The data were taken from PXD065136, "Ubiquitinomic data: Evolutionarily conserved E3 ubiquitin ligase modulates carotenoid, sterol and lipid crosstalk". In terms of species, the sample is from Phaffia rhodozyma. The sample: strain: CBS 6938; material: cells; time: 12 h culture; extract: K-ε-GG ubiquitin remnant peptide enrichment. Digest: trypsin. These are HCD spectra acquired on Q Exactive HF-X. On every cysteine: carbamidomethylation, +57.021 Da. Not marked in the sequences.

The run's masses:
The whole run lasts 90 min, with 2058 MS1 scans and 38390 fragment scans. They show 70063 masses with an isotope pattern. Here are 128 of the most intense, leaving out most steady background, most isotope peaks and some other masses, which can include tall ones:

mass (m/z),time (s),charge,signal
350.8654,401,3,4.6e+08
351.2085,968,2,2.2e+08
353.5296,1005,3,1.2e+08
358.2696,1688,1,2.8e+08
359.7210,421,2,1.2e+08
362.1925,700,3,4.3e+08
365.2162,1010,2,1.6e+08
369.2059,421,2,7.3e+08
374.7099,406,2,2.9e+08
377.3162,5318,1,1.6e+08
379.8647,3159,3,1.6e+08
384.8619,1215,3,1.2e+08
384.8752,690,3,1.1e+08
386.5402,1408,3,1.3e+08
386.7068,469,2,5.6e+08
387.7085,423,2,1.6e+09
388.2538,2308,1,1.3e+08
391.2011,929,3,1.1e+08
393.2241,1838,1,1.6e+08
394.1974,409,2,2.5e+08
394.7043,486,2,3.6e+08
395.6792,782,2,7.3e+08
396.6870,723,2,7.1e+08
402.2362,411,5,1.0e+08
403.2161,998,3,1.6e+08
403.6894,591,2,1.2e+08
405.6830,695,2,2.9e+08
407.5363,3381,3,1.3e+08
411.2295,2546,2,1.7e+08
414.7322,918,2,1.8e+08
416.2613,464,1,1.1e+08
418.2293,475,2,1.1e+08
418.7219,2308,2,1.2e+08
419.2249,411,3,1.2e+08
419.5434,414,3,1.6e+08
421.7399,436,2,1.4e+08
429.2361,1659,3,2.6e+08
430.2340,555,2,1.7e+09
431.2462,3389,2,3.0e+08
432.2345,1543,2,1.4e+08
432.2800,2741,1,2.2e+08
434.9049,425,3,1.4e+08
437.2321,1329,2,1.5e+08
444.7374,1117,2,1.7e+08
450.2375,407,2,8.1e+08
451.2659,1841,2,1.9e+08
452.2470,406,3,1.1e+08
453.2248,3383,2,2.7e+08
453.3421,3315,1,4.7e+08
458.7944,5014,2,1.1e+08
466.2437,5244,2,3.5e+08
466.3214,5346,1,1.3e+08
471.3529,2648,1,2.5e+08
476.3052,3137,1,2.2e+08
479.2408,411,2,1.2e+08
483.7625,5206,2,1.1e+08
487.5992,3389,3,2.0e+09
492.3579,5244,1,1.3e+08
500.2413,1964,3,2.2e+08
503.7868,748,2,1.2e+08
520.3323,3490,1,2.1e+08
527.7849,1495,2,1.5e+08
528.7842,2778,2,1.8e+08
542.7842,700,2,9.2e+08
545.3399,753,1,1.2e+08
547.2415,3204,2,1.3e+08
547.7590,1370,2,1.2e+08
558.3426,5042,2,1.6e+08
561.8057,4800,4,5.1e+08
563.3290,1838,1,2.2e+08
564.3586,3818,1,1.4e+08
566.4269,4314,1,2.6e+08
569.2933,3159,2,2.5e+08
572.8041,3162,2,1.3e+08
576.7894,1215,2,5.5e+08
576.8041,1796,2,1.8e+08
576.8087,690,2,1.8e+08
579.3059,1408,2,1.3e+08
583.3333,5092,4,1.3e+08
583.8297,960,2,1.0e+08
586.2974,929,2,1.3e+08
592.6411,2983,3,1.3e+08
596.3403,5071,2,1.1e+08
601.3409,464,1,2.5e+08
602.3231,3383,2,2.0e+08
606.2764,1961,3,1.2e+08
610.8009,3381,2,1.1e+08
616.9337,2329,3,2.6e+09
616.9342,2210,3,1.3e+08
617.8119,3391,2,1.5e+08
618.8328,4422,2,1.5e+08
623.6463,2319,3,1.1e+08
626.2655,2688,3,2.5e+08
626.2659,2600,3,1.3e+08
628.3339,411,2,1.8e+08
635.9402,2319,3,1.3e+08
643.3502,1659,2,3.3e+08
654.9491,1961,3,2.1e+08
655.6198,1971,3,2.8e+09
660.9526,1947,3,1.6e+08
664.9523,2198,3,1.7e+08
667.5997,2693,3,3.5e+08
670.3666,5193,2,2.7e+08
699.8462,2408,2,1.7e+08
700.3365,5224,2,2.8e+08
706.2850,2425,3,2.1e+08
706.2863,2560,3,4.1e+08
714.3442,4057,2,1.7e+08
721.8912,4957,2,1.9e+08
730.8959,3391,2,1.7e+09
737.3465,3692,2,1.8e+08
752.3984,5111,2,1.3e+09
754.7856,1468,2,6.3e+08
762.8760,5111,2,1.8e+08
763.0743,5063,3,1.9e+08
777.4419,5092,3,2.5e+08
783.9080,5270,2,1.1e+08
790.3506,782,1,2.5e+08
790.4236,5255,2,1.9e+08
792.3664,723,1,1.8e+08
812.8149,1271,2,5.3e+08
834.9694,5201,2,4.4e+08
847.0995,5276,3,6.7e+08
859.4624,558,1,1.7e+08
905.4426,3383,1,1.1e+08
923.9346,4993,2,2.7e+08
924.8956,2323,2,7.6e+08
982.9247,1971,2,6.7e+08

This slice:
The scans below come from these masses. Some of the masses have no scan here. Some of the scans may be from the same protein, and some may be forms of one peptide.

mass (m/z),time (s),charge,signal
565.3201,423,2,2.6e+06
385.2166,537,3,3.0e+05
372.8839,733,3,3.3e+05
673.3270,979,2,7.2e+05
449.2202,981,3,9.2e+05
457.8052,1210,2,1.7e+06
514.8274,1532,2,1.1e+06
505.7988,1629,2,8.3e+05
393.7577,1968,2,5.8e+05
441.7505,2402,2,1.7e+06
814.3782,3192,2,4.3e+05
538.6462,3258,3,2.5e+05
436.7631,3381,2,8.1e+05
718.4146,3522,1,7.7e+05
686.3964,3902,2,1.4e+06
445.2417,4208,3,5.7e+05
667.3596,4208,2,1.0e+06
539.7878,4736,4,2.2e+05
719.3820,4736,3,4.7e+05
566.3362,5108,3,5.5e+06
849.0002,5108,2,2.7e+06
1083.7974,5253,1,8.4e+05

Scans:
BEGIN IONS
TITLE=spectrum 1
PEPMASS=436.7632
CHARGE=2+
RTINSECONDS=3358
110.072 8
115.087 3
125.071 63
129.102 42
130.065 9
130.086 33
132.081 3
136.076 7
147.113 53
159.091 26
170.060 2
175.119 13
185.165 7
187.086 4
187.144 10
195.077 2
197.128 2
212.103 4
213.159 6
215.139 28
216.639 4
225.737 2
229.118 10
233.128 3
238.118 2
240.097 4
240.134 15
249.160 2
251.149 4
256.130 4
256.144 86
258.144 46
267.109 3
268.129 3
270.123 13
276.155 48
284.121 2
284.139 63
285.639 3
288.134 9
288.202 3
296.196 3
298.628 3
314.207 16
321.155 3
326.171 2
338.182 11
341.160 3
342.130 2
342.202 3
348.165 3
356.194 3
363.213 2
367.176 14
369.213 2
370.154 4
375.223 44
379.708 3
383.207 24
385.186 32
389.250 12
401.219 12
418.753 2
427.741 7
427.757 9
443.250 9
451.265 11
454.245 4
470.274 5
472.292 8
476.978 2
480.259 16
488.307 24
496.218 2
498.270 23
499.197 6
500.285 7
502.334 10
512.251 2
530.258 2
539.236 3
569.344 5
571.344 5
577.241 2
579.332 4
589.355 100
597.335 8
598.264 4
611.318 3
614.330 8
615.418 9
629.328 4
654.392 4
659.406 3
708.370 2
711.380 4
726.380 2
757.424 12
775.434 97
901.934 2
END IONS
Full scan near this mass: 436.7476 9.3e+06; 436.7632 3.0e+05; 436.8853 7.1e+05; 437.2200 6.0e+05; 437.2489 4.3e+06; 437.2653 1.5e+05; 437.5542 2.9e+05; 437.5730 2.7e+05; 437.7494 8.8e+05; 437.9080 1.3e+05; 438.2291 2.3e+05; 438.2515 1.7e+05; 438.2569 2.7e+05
Peaks accounted for: 175.119 is y1, 288.202 is y2, 389.250 is y3, 502.334 is y4, 615.418 is y5, 240.097 is b2-H2O, 427.757 is precursor-H2O++
Top hit: QELLTLR (65%); alternatively something unlisted (35%)
Protein: Ribosomal protein l35 (A0A0F7SJZ7, Phaffia rhodozyma), if the peptide is right

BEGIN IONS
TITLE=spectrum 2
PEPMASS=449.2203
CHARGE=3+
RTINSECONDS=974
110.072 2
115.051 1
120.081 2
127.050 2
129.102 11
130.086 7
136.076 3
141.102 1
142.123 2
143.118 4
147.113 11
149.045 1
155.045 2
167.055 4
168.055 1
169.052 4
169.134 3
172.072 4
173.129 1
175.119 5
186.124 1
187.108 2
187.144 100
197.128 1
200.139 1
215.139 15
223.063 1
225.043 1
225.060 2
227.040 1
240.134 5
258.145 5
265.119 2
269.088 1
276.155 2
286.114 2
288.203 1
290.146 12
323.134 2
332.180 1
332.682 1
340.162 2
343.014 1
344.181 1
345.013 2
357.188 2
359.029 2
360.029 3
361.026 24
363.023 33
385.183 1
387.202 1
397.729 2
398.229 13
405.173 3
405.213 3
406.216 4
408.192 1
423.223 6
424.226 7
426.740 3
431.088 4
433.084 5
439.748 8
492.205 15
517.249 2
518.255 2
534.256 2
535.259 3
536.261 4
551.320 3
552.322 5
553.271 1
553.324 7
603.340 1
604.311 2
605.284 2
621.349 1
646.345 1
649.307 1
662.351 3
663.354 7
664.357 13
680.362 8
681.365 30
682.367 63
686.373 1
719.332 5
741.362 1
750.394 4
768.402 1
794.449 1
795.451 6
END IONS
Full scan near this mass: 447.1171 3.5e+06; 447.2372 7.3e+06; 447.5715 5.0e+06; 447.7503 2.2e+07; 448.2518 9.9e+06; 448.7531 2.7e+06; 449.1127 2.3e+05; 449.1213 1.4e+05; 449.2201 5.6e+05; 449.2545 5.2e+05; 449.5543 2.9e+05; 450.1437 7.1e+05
Peaks accounted for: 175.119 is y1, 290.146 is y2, 405.173 is y3, 492.205 is y4, 605.284 is y5, 719.332 is y6, 172.072 is b2, 286.114 is b3, 385.183 is b4, 741.362 is b6, 155.045 is b2-NH3, 269.088 is b3-NH3, 357.188 is a4
Top hit: GNNVK[+114.0429]NISDDR (90%)
Protein: Ubiquitin-conjugating enzyme E2 1 (A0A0F7SW27, Phaffia rhodozyma)
Probably co-isolated: TLEKFEK (2+, m/z 447.75): 147.113 is y1, 215.139 is b2, 276.155 is y2, 344.181 is b3, 423.223 is y3, 551.320 is y4, 680.362 is y5

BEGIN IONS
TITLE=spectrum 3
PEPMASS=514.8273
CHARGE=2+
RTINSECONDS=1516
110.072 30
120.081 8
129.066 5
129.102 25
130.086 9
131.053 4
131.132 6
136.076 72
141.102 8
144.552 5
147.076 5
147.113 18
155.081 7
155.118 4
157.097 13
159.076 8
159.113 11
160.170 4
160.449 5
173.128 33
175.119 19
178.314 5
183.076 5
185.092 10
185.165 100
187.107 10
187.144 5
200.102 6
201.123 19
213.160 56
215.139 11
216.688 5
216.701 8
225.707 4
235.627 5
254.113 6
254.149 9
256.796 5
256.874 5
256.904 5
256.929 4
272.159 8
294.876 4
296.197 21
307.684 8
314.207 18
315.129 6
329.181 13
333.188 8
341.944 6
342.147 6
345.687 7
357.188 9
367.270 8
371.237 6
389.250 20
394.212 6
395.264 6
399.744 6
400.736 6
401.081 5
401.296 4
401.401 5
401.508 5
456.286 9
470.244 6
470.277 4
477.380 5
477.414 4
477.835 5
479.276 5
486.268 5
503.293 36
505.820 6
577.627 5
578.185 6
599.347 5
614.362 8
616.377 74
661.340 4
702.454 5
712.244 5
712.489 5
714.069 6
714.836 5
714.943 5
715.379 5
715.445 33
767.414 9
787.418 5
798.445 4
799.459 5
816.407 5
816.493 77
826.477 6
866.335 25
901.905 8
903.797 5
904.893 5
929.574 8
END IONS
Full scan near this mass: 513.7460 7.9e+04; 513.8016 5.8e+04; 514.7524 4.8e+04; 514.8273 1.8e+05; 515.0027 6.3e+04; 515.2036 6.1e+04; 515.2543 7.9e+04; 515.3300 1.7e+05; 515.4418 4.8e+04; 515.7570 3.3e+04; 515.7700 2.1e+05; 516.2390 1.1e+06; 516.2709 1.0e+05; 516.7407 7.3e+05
Peaks accounted for: 147.113 is y1, 389.250 is y2, 503.293 is y3, 616.377 is y4, 715.445 is y5, 816.493 is y6, 929.574 is y7, 213.160 is b2, 314.207 is b3, 129.102 is y1-H2O, 130.086 is y1-NH3, 371.237 is y2-H2O, 486.268 is y3-NH3, 599.347 is y4-NH3, 799.459 is y6-NH3, 399.744 is y6-H2O++, 456.286 is y7-H2O++, 296.197 is b3-H2O, 395.264 is b4-H2O, 185.165 is a2, 505.820 is precursor-H2O++, 173.128 is internal TV-CO, 187.144 is internal LT-CO, 201.123 is internal TV, 215.139 is internal LT, 357.188 is internal NK[+114.0429]
Top hit: VLTVINK[+114.0429]K (99%)
Protein: Ribosomal protein l35 (A0A0F7SJZ7, Phaffia rhodozyma)

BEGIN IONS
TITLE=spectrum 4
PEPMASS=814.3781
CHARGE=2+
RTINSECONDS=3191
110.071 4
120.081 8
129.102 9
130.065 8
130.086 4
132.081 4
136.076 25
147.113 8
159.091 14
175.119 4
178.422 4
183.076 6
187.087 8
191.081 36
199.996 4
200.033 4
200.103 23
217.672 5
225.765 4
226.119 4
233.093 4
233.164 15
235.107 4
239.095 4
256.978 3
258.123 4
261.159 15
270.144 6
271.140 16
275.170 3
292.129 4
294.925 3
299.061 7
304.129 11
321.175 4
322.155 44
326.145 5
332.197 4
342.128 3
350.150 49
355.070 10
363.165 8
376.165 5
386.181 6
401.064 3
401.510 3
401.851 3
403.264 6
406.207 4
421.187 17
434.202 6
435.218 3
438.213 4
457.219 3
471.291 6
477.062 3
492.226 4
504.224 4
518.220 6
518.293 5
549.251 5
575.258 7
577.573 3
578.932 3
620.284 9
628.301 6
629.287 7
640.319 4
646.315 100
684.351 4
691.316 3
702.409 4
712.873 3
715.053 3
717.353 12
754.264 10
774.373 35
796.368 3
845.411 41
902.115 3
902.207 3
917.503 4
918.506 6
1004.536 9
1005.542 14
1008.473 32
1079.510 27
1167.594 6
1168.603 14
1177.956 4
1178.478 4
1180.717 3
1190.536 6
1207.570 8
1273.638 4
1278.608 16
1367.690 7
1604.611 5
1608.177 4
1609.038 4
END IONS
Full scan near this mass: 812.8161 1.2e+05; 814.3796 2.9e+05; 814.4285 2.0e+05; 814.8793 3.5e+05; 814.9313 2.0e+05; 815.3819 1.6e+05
Peaks accounted for: 147.113 is y1, 321.175 is y3, 435.218 is y4, 646.315 is y7, 717.353 is y8, 774.373 is y9, 845.411 is y10, 1008.473 is y11, 1207.570 is y13, 1278.608 is y14, 350.150 is b2, 421.187 is b3, 549.251 is b4, 620.284 is b5, 129.102 is y1-H2O, 130.086 is y1-NH3, 628.301 is y7-H2O, 629.287 is y7-NH3, 1190.536 is y13-NH3, 322.155 is a2, 200.103 is internal AQ, 226.119 is internal GAP, 235.107 is internal AY, 258.123 is internal WA, 271.140 is internal AQA, 292.129 is internal YAG, 326.145 is internal PGGN, 363.165 is internal QAY, 386.181 is internal WAQ, 434.202 is internal AQAY, 457.219 is internal WAQA, 136.076 is Y immonium, 159.091 is W immonium
Top hit: YWAQAYAGAPGGNSSK (99%)
Protein: Ubiquitin-conjugating enzyme E2 1 (A0A0F7SW27, Phaffia rhodozyma)
Probably co-isolated: LFAQYSSQAIDAGKK (2+, m/z 813.93): 261.159 is b2, 332.197 is b3, 403.264 is y4, 518.293 is y5, 702.409 is y7, 917.503 is y9, 1004.536 is y10, 1167.594 is y11

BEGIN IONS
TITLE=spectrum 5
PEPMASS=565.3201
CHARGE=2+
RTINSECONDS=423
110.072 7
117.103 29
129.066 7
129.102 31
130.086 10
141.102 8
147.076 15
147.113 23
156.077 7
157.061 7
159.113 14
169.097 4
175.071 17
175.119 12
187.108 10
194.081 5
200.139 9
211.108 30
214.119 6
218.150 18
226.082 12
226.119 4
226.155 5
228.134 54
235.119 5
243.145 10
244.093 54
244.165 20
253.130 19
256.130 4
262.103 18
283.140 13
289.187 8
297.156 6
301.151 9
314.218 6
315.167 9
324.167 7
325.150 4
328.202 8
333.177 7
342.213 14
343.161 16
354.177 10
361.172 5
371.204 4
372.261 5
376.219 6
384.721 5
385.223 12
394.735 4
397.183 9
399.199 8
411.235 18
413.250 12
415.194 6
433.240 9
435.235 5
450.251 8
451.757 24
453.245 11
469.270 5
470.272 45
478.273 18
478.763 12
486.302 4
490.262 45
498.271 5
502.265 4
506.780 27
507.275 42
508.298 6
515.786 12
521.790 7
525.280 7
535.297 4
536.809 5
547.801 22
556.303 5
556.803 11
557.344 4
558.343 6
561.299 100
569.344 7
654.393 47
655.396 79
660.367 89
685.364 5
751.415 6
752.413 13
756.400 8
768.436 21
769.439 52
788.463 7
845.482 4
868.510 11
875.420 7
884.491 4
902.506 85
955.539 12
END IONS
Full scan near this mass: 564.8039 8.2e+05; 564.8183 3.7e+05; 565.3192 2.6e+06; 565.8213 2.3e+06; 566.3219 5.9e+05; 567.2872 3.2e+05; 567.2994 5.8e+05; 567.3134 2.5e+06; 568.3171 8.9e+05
Peaks accounted for: 147.113 is y1, 218.150 is y2, 289.187 is y3, 376.219 is y4, 433.240 is y5, 490.262 is y6, 561.299 is y7, 660.367 is y8, 902.506 is y9, 451.757 is y9++, 515.786 is y10++, 228.134 is b2, 470.272 is b3, 569.344 is b4, 129.102 is y1-H2O, 130.086 is y1-NH3, 884.491 is y9-H2O, 506.780 is y10-H2O++, 507.275 is y10-NH3++, 211.108 is b2-NH3, 453.245 is b3-NH3, 200.139 is a2, 556.803 is precursor-NH3++, 129.066 is internal AG, 314.218 is internal K[+114.0429]V-CO, 342.213 is internal K[+114.0429]V, 371.204 is internal QK[+114.0429], 413.250 is internal K[+114.0429]VA
Top hit: VQK[+114.0429]VAGGSAAK (99%)
Protein: Ribosomal protein l35 (A0A0F7SJZ7, Phaffia rhodozyma)

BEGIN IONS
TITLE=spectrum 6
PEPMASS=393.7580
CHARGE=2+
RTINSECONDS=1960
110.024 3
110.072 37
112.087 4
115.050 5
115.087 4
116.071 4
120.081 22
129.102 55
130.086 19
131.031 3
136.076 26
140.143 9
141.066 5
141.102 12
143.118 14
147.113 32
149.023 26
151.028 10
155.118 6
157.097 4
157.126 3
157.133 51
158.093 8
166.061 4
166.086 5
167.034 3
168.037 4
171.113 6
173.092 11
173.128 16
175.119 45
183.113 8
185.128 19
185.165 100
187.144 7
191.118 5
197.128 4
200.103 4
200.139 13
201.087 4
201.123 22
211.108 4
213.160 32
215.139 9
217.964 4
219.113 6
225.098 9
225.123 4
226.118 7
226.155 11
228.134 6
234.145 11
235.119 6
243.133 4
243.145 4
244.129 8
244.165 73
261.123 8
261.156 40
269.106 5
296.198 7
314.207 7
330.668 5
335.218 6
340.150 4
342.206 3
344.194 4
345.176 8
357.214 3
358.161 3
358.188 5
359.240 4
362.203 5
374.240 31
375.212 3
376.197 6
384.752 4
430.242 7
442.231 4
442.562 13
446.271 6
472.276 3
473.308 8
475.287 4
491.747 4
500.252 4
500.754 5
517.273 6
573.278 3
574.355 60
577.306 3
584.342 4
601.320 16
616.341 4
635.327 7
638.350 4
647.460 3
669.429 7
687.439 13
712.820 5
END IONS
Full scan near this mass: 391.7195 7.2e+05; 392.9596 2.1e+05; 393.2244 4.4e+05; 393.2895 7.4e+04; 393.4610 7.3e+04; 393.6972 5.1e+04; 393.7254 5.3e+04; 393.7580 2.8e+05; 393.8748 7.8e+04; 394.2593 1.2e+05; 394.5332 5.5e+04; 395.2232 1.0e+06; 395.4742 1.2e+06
Against scan 3, the neutral mass is about 242.14 Da lighter. Recurring here: scan 3's b2, b3 and y1. Moved by the same mass: scan 3's y3 to 261.156 (y2 here), y4 to 374.240 (y3 here), y5 to 473.308 (y4 here), y6 to 574.355 (y5 here), y7 to 687.439 (y6 here).
Peaks accounted for: 147.113 is y1, 261.156 is y2, 374.240 is y3, 473.308 is y4, 574.355 is y5, 687.439 is y6, 213.160 is b2, 314.207 is b3, 129.102 is y1-H2O, 130.086 is y1-NH3, 243.145 is y2-H2O, 244.129 is y2-NH3, 357.214 is y3-NH3, 669.429 is y6-H2O, 335.218 is y6-H2O++, 296.198 is b3-H2O, 185.165 is a2, 384.752 is precursor-H2O++
Top hit: VLTVINK (99%)
Protein: Ribosomal protein l35 (A0A0F7SJZ7, Phaffia rhodozyma)

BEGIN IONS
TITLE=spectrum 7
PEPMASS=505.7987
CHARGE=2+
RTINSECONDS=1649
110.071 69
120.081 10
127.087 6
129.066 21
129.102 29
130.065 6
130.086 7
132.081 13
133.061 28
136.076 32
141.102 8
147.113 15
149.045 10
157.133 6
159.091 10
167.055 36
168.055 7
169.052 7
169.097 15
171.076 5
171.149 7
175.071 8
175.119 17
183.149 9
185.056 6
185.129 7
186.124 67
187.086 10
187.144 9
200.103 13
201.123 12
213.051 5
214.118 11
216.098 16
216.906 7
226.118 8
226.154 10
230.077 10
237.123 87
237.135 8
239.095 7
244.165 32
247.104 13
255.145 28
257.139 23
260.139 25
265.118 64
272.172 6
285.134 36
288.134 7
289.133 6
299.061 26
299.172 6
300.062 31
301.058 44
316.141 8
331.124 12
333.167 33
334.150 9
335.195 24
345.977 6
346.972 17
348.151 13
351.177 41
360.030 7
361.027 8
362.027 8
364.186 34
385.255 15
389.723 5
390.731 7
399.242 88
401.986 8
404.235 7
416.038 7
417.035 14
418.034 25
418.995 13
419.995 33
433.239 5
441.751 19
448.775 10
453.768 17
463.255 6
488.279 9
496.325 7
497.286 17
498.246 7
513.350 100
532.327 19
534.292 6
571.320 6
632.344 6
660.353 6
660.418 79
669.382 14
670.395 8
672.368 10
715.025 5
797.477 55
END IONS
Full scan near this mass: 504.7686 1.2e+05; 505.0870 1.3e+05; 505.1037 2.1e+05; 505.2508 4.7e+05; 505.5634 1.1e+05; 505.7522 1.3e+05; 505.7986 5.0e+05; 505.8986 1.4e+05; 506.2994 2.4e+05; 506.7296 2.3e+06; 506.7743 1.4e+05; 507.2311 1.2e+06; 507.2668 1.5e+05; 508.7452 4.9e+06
Peaks accounted for: 147.113 is y1, 513.350 is y4, 660.418 is y5, 797.477 is y6, 399.242 is y6++, 448.775 is y7++, 214.118 is b2, 351.177 is b3, 498.246 is b4, 129.102 is y1-H2O, 130.086 is y1-NH3, 496.325 is y4-NH3, 390.731 is y6-NH3++, 333.167 is b3-H2O, 334.150 is b3-NH3, 186.124 is a2, 497.286 is precursor-NH3++, 110.071 is H immonium, 120.081 is F immonium
Top hit: NVHFPLRK (99%)
Protein: Ribosomal protein l35 (A0A0F7SJZ7, Phaffia rhodozyma)

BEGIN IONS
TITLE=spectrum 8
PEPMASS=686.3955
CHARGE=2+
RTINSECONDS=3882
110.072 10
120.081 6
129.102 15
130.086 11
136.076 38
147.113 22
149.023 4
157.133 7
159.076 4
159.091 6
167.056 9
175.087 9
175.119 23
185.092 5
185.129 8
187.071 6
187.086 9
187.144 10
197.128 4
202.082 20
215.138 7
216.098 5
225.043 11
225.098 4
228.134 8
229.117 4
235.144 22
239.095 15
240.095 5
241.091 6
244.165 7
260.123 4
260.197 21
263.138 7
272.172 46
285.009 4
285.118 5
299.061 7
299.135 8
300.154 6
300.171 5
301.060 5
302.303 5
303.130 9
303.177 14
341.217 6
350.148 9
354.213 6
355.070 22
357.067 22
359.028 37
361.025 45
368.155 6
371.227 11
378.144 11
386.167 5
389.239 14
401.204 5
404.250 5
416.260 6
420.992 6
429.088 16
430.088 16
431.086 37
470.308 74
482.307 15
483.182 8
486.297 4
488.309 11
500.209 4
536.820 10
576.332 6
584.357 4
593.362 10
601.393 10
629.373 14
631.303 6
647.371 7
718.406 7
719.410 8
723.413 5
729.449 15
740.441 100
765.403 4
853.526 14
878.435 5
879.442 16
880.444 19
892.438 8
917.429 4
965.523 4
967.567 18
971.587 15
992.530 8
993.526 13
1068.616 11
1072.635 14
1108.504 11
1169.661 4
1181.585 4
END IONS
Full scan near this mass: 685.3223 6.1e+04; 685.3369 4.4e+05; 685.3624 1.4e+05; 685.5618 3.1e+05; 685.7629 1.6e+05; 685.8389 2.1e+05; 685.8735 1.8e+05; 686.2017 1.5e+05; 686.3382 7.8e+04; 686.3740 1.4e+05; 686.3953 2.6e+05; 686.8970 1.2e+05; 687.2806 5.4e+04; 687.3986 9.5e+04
Peaks accounted for: 147.113 is y1, 260.197 is y2, 389.239 is y3, 488.309 is y4, 601.393 is y5, 729.449 is y6, 971.587 is y7, 486.297 is y7++, 1072.635 is y8, 536.820 is y8++, 593.362 is y9++, 187.071 is b2, 300.154 is b3, 401.204 is b4, 129.102 is y1-H2O, 130.086 is y1-NH3, 371.227 is y3-H2O, 159.076 is a2
Top hit: ADLTK[+114.0429]QLVELK (99%)
Protein: Ribosomal protein l35 (A0A0F7SJZ7, Phaffia rhodozyma)

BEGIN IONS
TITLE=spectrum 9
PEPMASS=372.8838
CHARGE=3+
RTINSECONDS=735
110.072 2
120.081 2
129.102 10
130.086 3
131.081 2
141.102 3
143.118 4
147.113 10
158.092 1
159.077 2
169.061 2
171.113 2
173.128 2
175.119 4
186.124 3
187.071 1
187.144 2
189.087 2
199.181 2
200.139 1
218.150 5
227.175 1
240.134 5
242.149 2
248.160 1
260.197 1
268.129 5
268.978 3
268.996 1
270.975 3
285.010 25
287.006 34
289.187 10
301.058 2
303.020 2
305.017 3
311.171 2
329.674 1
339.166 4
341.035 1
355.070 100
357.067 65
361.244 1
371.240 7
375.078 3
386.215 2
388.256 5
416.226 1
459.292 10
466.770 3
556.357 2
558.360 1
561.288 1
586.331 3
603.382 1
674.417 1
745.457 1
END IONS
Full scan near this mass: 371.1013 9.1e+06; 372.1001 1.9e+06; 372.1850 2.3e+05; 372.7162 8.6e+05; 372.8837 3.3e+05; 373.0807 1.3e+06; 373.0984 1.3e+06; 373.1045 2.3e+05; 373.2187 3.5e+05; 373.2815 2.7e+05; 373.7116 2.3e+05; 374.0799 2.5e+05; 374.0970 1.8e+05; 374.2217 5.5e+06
Peaks accounted for: 147.113 is y1, 248.160 is y2, 361.244 is y3, 603.382 is y4, 674.417 is y5, 745.457 is y6, 171.113 is b2, 129.102 is y1-H2O, 130.086 is y1-NH3, 143.118 is a2, 200.139 is a3
Top hit: VAGGSAAK[+114.0429]LTK (90%)
Protein: Ribosomal protein l35 (A0A0F7SJZ7, Phaffia rhodozyma)
Probably co-isolated: EGVAVAAK (2+, m/z 372.72): 187.071 is b2, 218.150 is y2, 289.187 is y3, 388.256 is y4, 459.292 is y5, 558.360 is y6

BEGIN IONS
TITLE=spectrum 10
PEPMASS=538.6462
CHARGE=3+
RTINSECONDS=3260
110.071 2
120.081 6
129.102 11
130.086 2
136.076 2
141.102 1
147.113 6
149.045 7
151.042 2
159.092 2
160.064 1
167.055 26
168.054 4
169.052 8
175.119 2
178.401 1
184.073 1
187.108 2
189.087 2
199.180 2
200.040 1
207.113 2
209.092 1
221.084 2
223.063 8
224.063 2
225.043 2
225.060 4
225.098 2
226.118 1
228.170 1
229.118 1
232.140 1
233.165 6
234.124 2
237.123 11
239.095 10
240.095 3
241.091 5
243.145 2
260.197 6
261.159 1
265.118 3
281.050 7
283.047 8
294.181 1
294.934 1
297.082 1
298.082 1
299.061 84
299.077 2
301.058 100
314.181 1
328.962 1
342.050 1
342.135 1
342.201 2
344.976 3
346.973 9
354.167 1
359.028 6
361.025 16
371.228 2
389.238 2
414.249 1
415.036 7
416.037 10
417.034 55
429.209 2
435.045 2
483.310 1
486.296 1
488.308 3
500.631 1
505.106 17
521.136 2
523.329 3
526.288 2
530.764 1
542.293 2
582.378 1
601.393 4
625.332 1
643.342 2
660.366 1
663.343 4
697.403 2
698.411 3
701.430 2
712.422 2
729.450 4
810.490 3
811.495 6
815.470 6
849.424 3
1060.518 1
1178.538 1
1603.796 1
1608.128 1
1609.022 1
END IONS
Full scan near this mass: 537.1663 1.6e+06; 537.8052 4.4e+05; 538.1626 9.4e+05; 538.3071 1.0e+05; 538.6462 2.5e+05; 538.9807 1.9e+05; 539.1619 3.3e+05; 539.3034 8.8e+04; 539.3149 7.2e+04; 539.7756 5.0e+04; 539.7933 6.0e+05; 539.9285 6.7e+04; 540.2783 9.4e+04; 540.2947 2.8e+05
Relative to scan 8, this peptide measures about 242.14 Da heavier. Recurring here: scan 8's y1, y2, y3, y4, y5, y6 and y7++. Moved by the same mass: scan 8's b2 to 429.209 (b4 here), b3 to 542.293 (b5 here), b4 to 643.342 (b6 here).
Peaks accounted for: 147.113 is y1, 260.197 is y2, 389.238 is y3, 488.308 is y4, 601.393 is y5, 729.450 is y6, 486.296 is y7++, 500.631 is y12+++, 243.145 is b2, 314.181 is b3, 429.209 is b4, 542.293 is b5, 643.342 is b6, 129.102 is y1-H2O, 130.086 is y1-NH3, 371.228 is y3-H2O, 712.422 is y6-NH3, 226.118 is b2-NH3, 625.332 is b6-H2O
Top hit: NKADLTK[+114.0429]QLVELK (90%)
Protein: Ribosomal protein l35 (A0A0F7SJZ7, Phaffia rhodozyma)

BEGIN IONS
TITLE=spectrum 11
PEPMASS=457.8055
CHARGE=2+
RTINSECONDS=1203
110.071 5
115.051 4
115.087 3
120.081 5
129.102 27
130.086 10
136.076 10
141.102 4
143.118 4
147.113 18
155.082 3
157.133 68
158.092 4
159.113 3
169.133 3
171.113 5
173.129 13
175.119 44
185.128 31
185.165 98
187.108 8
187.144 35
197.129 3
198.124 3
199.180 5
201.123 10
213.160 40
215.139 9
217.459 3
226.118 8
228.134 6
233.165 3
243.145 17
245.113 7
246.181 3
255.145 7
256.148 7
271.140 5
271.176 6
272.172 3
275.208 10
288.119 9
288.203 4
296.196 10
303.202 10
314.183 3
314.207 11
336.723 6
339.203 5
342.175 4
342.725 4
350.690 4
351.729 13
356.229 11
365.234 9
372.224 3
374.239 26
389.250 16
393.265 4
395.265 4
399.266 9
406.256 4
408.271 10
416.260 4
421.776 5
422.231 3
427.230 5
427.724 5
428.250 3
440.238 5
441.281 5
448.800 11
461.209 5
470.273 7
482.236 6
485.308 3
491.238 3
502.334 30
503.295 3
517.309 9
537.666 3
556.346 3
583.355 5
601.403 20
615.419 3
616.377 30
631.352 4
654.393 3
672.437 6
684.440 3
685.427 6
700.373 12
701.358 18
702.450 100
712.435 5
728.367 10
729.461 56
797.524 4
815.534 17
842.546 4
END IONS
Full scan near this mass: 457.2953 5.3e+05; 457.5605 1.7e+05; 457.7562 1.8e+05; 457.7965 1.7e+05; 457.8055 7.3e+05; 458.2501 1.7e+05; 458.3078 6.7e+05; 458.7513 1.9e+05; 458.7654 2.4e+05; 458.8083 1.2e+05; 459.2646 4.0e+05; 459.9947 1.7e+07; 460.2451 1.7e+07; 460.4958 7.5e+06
Compared with scan 3, the neutral mass is about 114.04 Da lighter. The peaks in common include scan 3's b2, b3 and y1. Shifted by that mass: that scan's y2 to 275.208, y3 to 389.250, y4 to 502.334, y5 to 601.403, y6 to 702.450.
Peaks accounted for: 147.113 is y1, 275.208 is y2, 389.250 is y3, 502.334 is y4, 601.403 is y5, 702.450 is y6, 351.729 is y6++, 815.534 is y7, 408.271 is y7++, 213.160 is b2, 314.207 is b3, 129.102 is y1-H2O, 130.086 is y1-NH3, 372.224 is y3-NH3, 485.308 is y4-NH3, 684.440 is y6-H2O, 685.427 is y6-NH3, 342.725 is y6-H2O++, 797.524 is y7-H2O, 399.266 is y7-H2O++, 296.196 is b3-H2O, 395.265 is b4-H2O, 185.165 is a2, 448.800 is precursor-H2O++, 356.229 is internal INK, 428.250 is internal TVIN
Top hit: VLTVINKK (99%)
Protein: Ribosomal protein l35 (A0A0F7SJZ7, Phaffia rhodozyma)

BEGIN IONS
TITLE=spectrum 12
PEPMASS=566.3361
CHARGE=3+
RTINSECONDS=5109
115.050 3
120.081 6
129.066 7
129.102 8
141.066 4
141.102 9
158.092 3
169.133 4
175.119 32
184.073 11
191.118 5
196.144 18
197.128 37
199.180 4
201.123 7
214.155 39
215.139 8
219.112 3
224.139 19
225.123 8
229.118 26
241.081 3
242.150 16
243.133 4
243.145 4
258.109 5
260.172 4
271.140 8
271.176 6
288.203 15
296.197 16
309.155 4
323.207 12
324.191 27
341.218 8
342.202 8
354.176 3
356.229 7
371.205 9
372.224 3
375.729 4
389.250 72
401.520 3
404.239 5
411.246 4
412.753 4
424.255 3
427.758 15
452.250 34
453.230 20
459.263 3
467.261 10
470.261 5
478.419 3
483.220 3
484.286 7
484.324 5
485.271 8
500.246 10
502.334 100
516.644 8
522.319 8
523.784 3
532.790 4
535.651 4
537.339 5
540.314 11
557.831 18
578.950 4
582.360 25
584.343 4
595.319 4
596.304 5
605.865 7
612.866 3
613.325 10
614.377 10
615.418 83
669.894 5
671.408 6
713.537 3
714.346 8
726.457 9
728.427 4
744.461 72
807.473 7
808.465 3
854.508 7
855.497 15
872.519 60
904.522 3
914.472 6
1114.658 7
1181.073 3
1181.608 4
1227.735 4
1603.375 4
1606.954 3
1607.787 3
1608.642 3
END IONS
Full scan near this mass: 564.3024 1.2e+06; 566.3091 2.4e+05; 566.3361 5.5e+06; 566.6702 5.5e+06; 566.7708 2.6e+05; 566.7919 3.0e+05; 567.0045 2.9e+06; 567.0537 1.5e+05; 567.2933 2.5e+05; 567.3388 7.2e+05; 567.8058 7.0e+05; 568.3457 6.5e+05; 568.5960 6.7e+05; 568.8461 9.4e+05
Peaks accounted for: 175.119 is y1, 288.203 is y2, 389.250 is y3, 502.334 is y4, 615.418 is y5, 744.461 is y6, 872.519 is y7, 1114.658 is y8, 557.831 is y8++, 1227.735 is y9, 614.377 is y9++, 728.427 is y11++, 242.150 is b2, 341.218 is b3, 470.261 is b4, 158.092 is y1-NH3, 271.176 is y2-NH3, 372.224 is y3-NH3, 484.324 is y4-H2O, 726.457 is y6-H2O, 854.508 is y7-H2O, 855.497 is y7-NH3, 427.758 is y7-H2O++, 605.865 is y9-NH3++, 669.894 is y10-H2O++, 224.139 is b2-H2O, 225.123 is b2-NH3, 323.207 is b3-H2O, 324.191 is b3-NH3, 452.250 is b4-H2O, 453.230 is b4-NH3, 807.473 is b6-H2O, 404.239 is b6-H2O++, 532.790 is b8-H2O++, 214.155 is a2, 197.128 is internal LT-H2O, 201.123 is internal VE-CO, 215.139 is internal LT, 229.118 is internal VE, 243.133 is internal EL, 258.109 is internal QE, 342.202 is internal LVE, 356.229 is internal LK[+114.0429], 371.205 is internal K[+114.0429]Q, 467.261 is internal ELK[+114.0429]-H2O, 484.286 is internal LK[+114.0429]Q, 485.271 is internal ELK[+114.0429], 500.246 is internal K[+114.0429]QE, 584.343 is internal VELK[+114.0429], 613.325 is internal ELK[+114.0429]Q
Top hit: QLVELK[+114.0429]QELLTLR (99%)
Protein: Ribosomal protein l35 (A0A0F7SJZ7, Phaffia rhodozyma)

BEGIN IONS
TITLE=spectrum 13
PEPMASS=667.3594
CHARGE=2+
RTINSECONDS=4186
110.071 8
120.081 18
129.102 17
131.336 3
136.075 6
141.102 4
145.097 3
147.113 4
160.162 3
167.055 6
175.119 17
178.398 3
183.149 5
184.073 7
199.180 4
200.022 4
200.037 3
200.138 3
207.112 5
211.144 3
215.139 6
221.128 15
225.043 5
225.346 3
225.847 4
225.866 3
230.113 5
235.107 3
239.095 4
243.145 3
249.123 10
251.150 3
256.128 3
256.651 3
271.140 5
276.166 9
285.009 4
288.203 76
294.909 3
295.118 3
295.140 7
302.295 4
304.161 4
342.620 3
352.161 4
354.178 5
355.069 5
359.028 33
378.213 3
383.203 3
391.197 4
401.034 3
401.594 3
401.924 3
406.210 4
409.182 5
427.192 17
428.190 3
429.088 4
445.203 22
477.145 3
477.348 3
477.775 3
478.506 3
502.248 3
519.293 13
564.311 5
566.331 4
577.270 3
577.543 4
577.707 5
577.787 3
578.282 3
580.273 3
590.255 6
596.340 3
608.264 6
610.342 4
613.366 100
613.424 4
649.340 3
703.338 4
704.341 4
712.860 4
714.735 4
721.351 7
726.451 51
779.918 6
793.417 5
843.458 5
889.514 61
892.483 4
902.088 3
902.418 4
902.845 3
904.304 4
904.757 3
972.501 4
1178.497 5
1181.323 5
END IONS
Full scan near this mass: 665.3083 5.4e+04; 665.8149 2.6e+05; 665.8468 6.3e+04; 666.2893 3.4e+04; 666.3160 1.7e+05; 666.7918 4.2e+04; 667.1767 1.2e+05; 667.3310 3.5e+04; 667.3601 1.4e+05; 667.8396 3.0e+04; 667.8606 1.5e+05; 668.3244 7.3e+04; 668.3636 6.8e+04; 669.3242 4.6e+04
Peaks accounted for: 175.119 is y1, 288.203 is y2, 613.366 is y5, 726.451 is y6, 889.514 is y7, 566.331 is y8++, 445.203 is b3, 608.264 is b4, 721.351 is b5, 596.340 is y5-NH3, 427.192 is b3-H2O, 590.255 is b4-H2O, 703.338 is b5-H2O, 580.273 is a4, 183.149 is internal LP-CO, 211.144 is internal LP, 378.213 is internal K[+114.0429]Y-CO, 406.210 is internal K[+114.0429]Y, 519.293 is internal K[+114.0429]YL, 136.075 is Y immonium
Top hit: DSK[+114.0429]YLPLDLR (99%)
Protein: Ribosomal protein l35 (A0A0F7SJZ7, Phaffia rhodozyma)

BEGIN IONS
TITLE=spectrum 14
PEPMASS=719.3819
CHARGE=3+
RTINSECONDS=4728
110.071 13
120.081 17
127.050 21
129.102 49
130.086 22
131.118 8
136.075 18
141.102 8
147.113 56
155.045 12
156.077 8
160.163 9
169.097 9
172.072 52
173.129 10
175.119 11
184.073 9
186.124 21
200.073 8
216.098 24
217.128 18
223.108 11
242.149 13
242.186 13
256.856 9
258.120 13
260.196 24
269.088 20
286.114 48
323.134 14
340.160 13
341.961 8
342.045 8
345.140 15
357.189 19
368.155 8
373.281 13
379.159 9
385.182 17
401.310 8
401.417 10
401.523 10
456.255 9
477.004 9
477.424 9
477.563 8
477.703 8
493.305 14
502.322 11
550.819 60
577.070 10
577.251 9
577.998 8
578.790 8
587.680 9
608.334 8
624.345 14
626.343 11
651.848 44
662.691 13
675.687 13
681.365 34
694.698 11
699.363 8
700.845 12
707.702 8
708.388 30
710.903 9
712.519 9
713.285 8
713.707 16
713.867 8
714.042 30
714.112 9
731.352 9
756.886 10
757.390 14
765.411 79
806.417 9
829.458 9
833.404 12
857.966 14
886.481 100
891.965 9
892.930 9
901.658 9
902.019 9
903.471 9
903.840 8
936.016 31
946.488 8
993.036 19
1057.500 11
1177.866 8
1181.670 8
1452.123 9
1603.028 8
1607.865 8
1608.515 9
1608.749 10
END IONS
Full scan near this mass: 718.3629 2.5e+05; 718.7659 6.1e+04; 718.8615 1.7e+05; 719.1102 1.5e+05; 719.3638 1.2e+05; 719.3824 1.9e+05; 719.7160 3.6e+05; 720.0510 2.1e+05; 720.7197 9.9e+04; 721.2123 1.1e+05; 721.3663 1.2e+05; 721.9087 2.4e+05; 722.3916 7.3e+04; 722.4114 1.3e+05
Against scan 2, the neutral mass is about 810.48 Da heavier. Shared peaks include scan 2's b2, b3 and b4.
Peaks accounted for: 147.113 is y1, 260.196 is y2, 373.281 is y3, 502.322 is y4, 493.305 is y8++, 550.819 is y9++, 608.334 is y10++, 651.848 is y11++, 708.388 is y12++, 765.411 is y13++, 886.481 is y14++, 936.016 is y15++, 624.345 is y15+++, 993.036 is y16++, 172.072 is b2, 286.114 is b3, 385.182 is b4, 129.102 is y1-H2O, 130.086 is y1-NH3, 242.186 is y2-H2O, 155.045 is b2-NH3, 269.088 is b3-NH3, 368.155 is b4-NH3, 258.120 is a3, 357.189 is a4, 713.707 is precursor-NH3+++, 456.255 is internal NVK[+114.0429], 714.042 is precursor-NH3+++ 13C
Top hit: GNNVK[+114.0429]NISDDRVVEELLK (99%)
Protein: Ubiquitin-conjugating enzyme E2 1 (A0A0F7SW27, Phaffia rhodozyma)

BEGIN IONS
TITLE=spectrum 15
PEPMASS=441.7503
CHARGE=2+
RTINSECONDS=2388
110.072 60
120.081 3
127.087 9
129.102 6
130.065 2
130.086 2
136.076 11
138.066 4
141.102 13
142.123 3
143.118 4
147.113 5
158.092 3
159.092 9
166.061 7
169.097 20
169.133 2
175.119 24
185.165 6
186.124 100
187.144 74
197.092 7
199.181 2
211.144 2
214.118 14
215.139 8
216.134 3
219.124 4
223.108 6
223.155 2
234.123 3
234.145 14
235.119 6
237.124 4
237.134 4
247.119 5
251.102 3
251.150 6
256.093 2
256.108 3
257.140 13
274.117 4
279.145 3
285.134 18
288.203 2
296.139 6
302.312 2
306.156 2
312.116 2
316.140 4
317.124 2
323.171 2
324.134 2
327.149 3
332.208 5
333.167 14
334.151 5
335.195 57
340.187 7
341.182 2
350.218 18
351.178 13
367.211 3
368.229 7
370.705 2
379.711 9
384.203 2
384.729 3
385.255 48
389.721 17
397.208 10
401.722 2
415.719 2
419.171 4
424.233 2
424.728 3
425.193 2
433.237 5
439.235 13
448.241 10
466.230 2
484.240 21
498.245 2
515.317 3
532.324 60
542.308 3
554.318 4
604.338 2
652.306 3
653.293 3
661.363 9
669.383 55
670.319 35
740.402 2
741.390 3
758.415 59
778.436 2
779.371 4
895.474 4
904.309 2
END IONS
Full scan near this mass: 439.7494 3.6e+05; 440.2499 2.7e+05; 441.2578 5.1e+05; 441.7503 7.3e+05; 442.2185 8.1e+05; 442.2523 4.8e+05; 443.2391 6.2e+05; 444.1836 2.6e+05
Relative to scan 7, the neutral mass is about 128.10 Da lighter. Shared peaks include scan 7's b2, b3 and b4. Moved by the same mass, divided by the ion's charge: scan 7's y4 to 385.255 (y3 here), y5 to 532.324 (y4 here), y6 to 669.383 (y5 here), y6++ to 335.195 (y5++ here), y7++ to 384.729 (y6++ here).
Peaks accounted for: 175.119 is y1, 288.203 is y2, 385.255 is y3, 532.324 is y4, 669.383 is y5, 335.195 is y5++, 384.729 is y6++, 214.118 is b2, 351.178 is b3, 498.245 is b4, 158.092 is y1-NH3, 368.229 is y3-NH3, 197.092 is b2-NH3, 333.167 is b3-H2O, 334.151 is b3-NH3, 186.124 is a2, 433.237 is precursor-NH3++, 211.144 is internal PL, 237.134 is internal VH, 257.140 is internal HF-CO, 285.134 is internal HF, 384.203 is internal VHF, 110.072 is H immonium, 120.081 is F immonium
Top hit: NVHFPLR (99%)
Protein: Ribosomal protein l35 (A0A0F7SJZ7, Phaffia rhodozyma)

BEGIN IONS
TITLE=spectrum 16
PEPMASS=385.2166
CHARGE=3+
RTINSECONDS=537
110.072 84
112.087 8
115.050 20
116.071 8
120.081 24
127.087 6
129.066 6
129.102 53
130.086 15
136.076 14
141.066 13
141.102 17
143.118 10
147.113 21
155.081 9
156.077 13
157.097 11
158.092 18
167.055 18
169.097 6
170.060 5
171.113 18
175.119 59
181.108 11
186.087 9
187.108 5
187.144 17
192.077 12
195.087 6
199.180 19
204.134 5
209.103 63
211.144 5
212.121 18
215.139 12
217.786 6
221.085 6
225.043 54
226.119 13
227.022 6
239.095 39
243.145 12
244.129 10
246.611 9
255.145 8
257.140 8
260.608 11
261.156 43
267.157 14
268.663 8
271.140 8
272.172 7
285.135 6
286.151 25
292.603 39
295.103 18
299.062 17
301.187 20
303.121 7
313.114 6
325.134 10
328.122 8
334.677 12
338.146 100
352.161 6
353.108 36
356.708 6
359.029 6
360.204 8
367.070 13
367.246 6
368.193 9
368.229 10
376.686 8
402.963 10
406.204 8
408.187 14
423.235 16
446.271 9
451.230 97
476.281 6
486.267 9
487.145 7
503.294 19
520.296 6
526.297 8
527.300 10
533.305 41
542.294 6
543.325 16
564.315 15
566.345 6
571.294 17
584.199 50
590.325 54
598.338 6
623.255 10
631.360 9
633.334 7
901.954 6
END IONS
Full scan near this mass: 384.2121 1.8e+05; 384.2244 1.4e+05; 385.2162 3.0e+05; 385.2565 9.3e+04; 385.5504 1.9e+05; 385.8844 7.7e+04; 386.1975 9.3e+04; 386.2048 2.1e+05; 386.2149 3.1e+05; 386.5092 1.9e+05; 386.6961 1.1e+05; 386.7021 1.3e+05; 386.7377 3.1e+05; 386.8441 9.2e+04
Peaks accounted for: 147.113 is y1, 261.156 is y2, 503.294 is y3, 590.325 is y4, 209.103 is b2, 338.146 is b3, 451.230 is b4, 226.119 is b4++, 564.315 is b5, 129.102 is y1-H2O, 130.086 is y1-NH3, 243.145 is y2-H2O, 244.129 is y2-NH3, 486.267 is y3-NH3, 633.334 is b6-H2O, 181.108 is a2, 423.235 is a4, 110.072 is H immonium
Top hit: AHELISK[+114.0429]NK (98%)
Protein: Ribosomal protein l35 (A0A0F7SJZ7, Phaffia rhodozyma)

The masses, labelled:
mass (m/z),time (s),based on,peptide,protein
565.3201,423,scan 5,VQK[+114.0429]VAGGSAAK,Ribosomal protein l35 (A0A0F7SJZ7)
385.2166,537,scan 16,AHELISK[+114.0429]NK,Ribosomal protein l35 (A0A0F7SJZ7)
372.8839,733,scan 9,VAGGSAAK[+114.0429]LTK,Ribosomal protein l35 (A0A0F7SJZ7)
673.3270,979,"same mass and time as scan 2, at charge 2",GNNVK[+114.0429]NISDDR,Ubiquitin-conjugating enzyme E2 1 (A0A0F7SW27)
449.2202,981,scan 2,GNNVK[+114.0429]NISDDR,Ubiquitin-conjugating enzyme E2 1 (A0A0F7SW27)
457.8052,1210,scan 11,VLTVINKK,Ribosomal protein l35 (A0A0F7SJZ7)
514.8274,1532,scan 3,VLTVINK[+114.0429]K,Ribosomal protein l35 (A0A0F7SJZ7)
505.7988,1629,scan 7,NVHFPLRK,Ribosomal protein l35 (A0A0F7SJZ7)
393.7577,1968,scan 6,VLTVINK,Ribosomal protein l35 (A0A0F7SJZ7)
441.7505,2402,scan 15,NVHFPLR,Ribosomal protein l35 (A0A0F7SJZ7)
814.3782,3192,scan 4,YWAQAYAGAPGGNSSK,Ubiquitin-conjugating enzyme E2 1 (A0A0F7SW27)
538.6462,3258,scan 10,NKADLTK[+114.0429]QLVELK,Ribosomal protein l35 (A0A0F7SJZ7)
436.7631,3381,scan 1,QELLTLR (uncertain),"Ribosomal protein l35 (A0A0F7SJZ7), if the peptide is right"
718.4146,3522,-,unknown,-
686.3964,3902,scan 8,ADLTK[+114.0429]QLVELK,Ribosomal protein l35 (A0A0F7SJZ7)
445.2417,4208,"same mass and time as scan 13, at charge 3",DSK[+114.0429]YLPLDLR,Ribosomal protein l35 (A0A0F7SJZ7)
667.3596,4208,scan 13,DSK[+114.0429]YLPLDLR,Ribosomal protein l35 (A0A0F7SJZ7)
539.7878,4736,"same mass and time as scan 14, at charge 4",GNNVK[+114.0429]NISDDRVVEELLK,Ubiquitin-conjugating enzyme E2 1 (A0A0F7SW27)
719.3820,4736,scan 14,GNNVK[+114.0429]NISDDRVVEELLK,Ubiquitin-conjugating enzyme E2 1 (A0A0F7SW27)
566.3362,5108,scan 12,QLVELK[+114.0429]QELLTLR,Ribosomal protein l35 (A0A0F7SJZ7)
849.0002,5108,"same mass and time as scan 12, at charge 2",QLVELK[+114.0429]QELLTLR,Ribosomal protein l35 (A0A0F7SJZ7)
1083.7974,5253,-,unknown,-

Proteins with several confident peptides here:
- Scans 2, 4 and 14: 3 peptides of Ubiquitin-conjugating enzyme E2 1 (A0A0F7SW27, Phaffia rhodozyma). These scans cover residues 144-159 and 202-219 of its 219 residues.
- Scans 3, 5, 6, 7, 8, 9, 10, 11, 12, 13, 15 and 16: 11 peptides of Ribosomal protein l35 (A0A0F7SJZ7, Phaffia rhodozyma). These scans cover residues 10-50, 61-68, 79-88 and 115-122 of its 127 residues. Scan 1 may belong here too.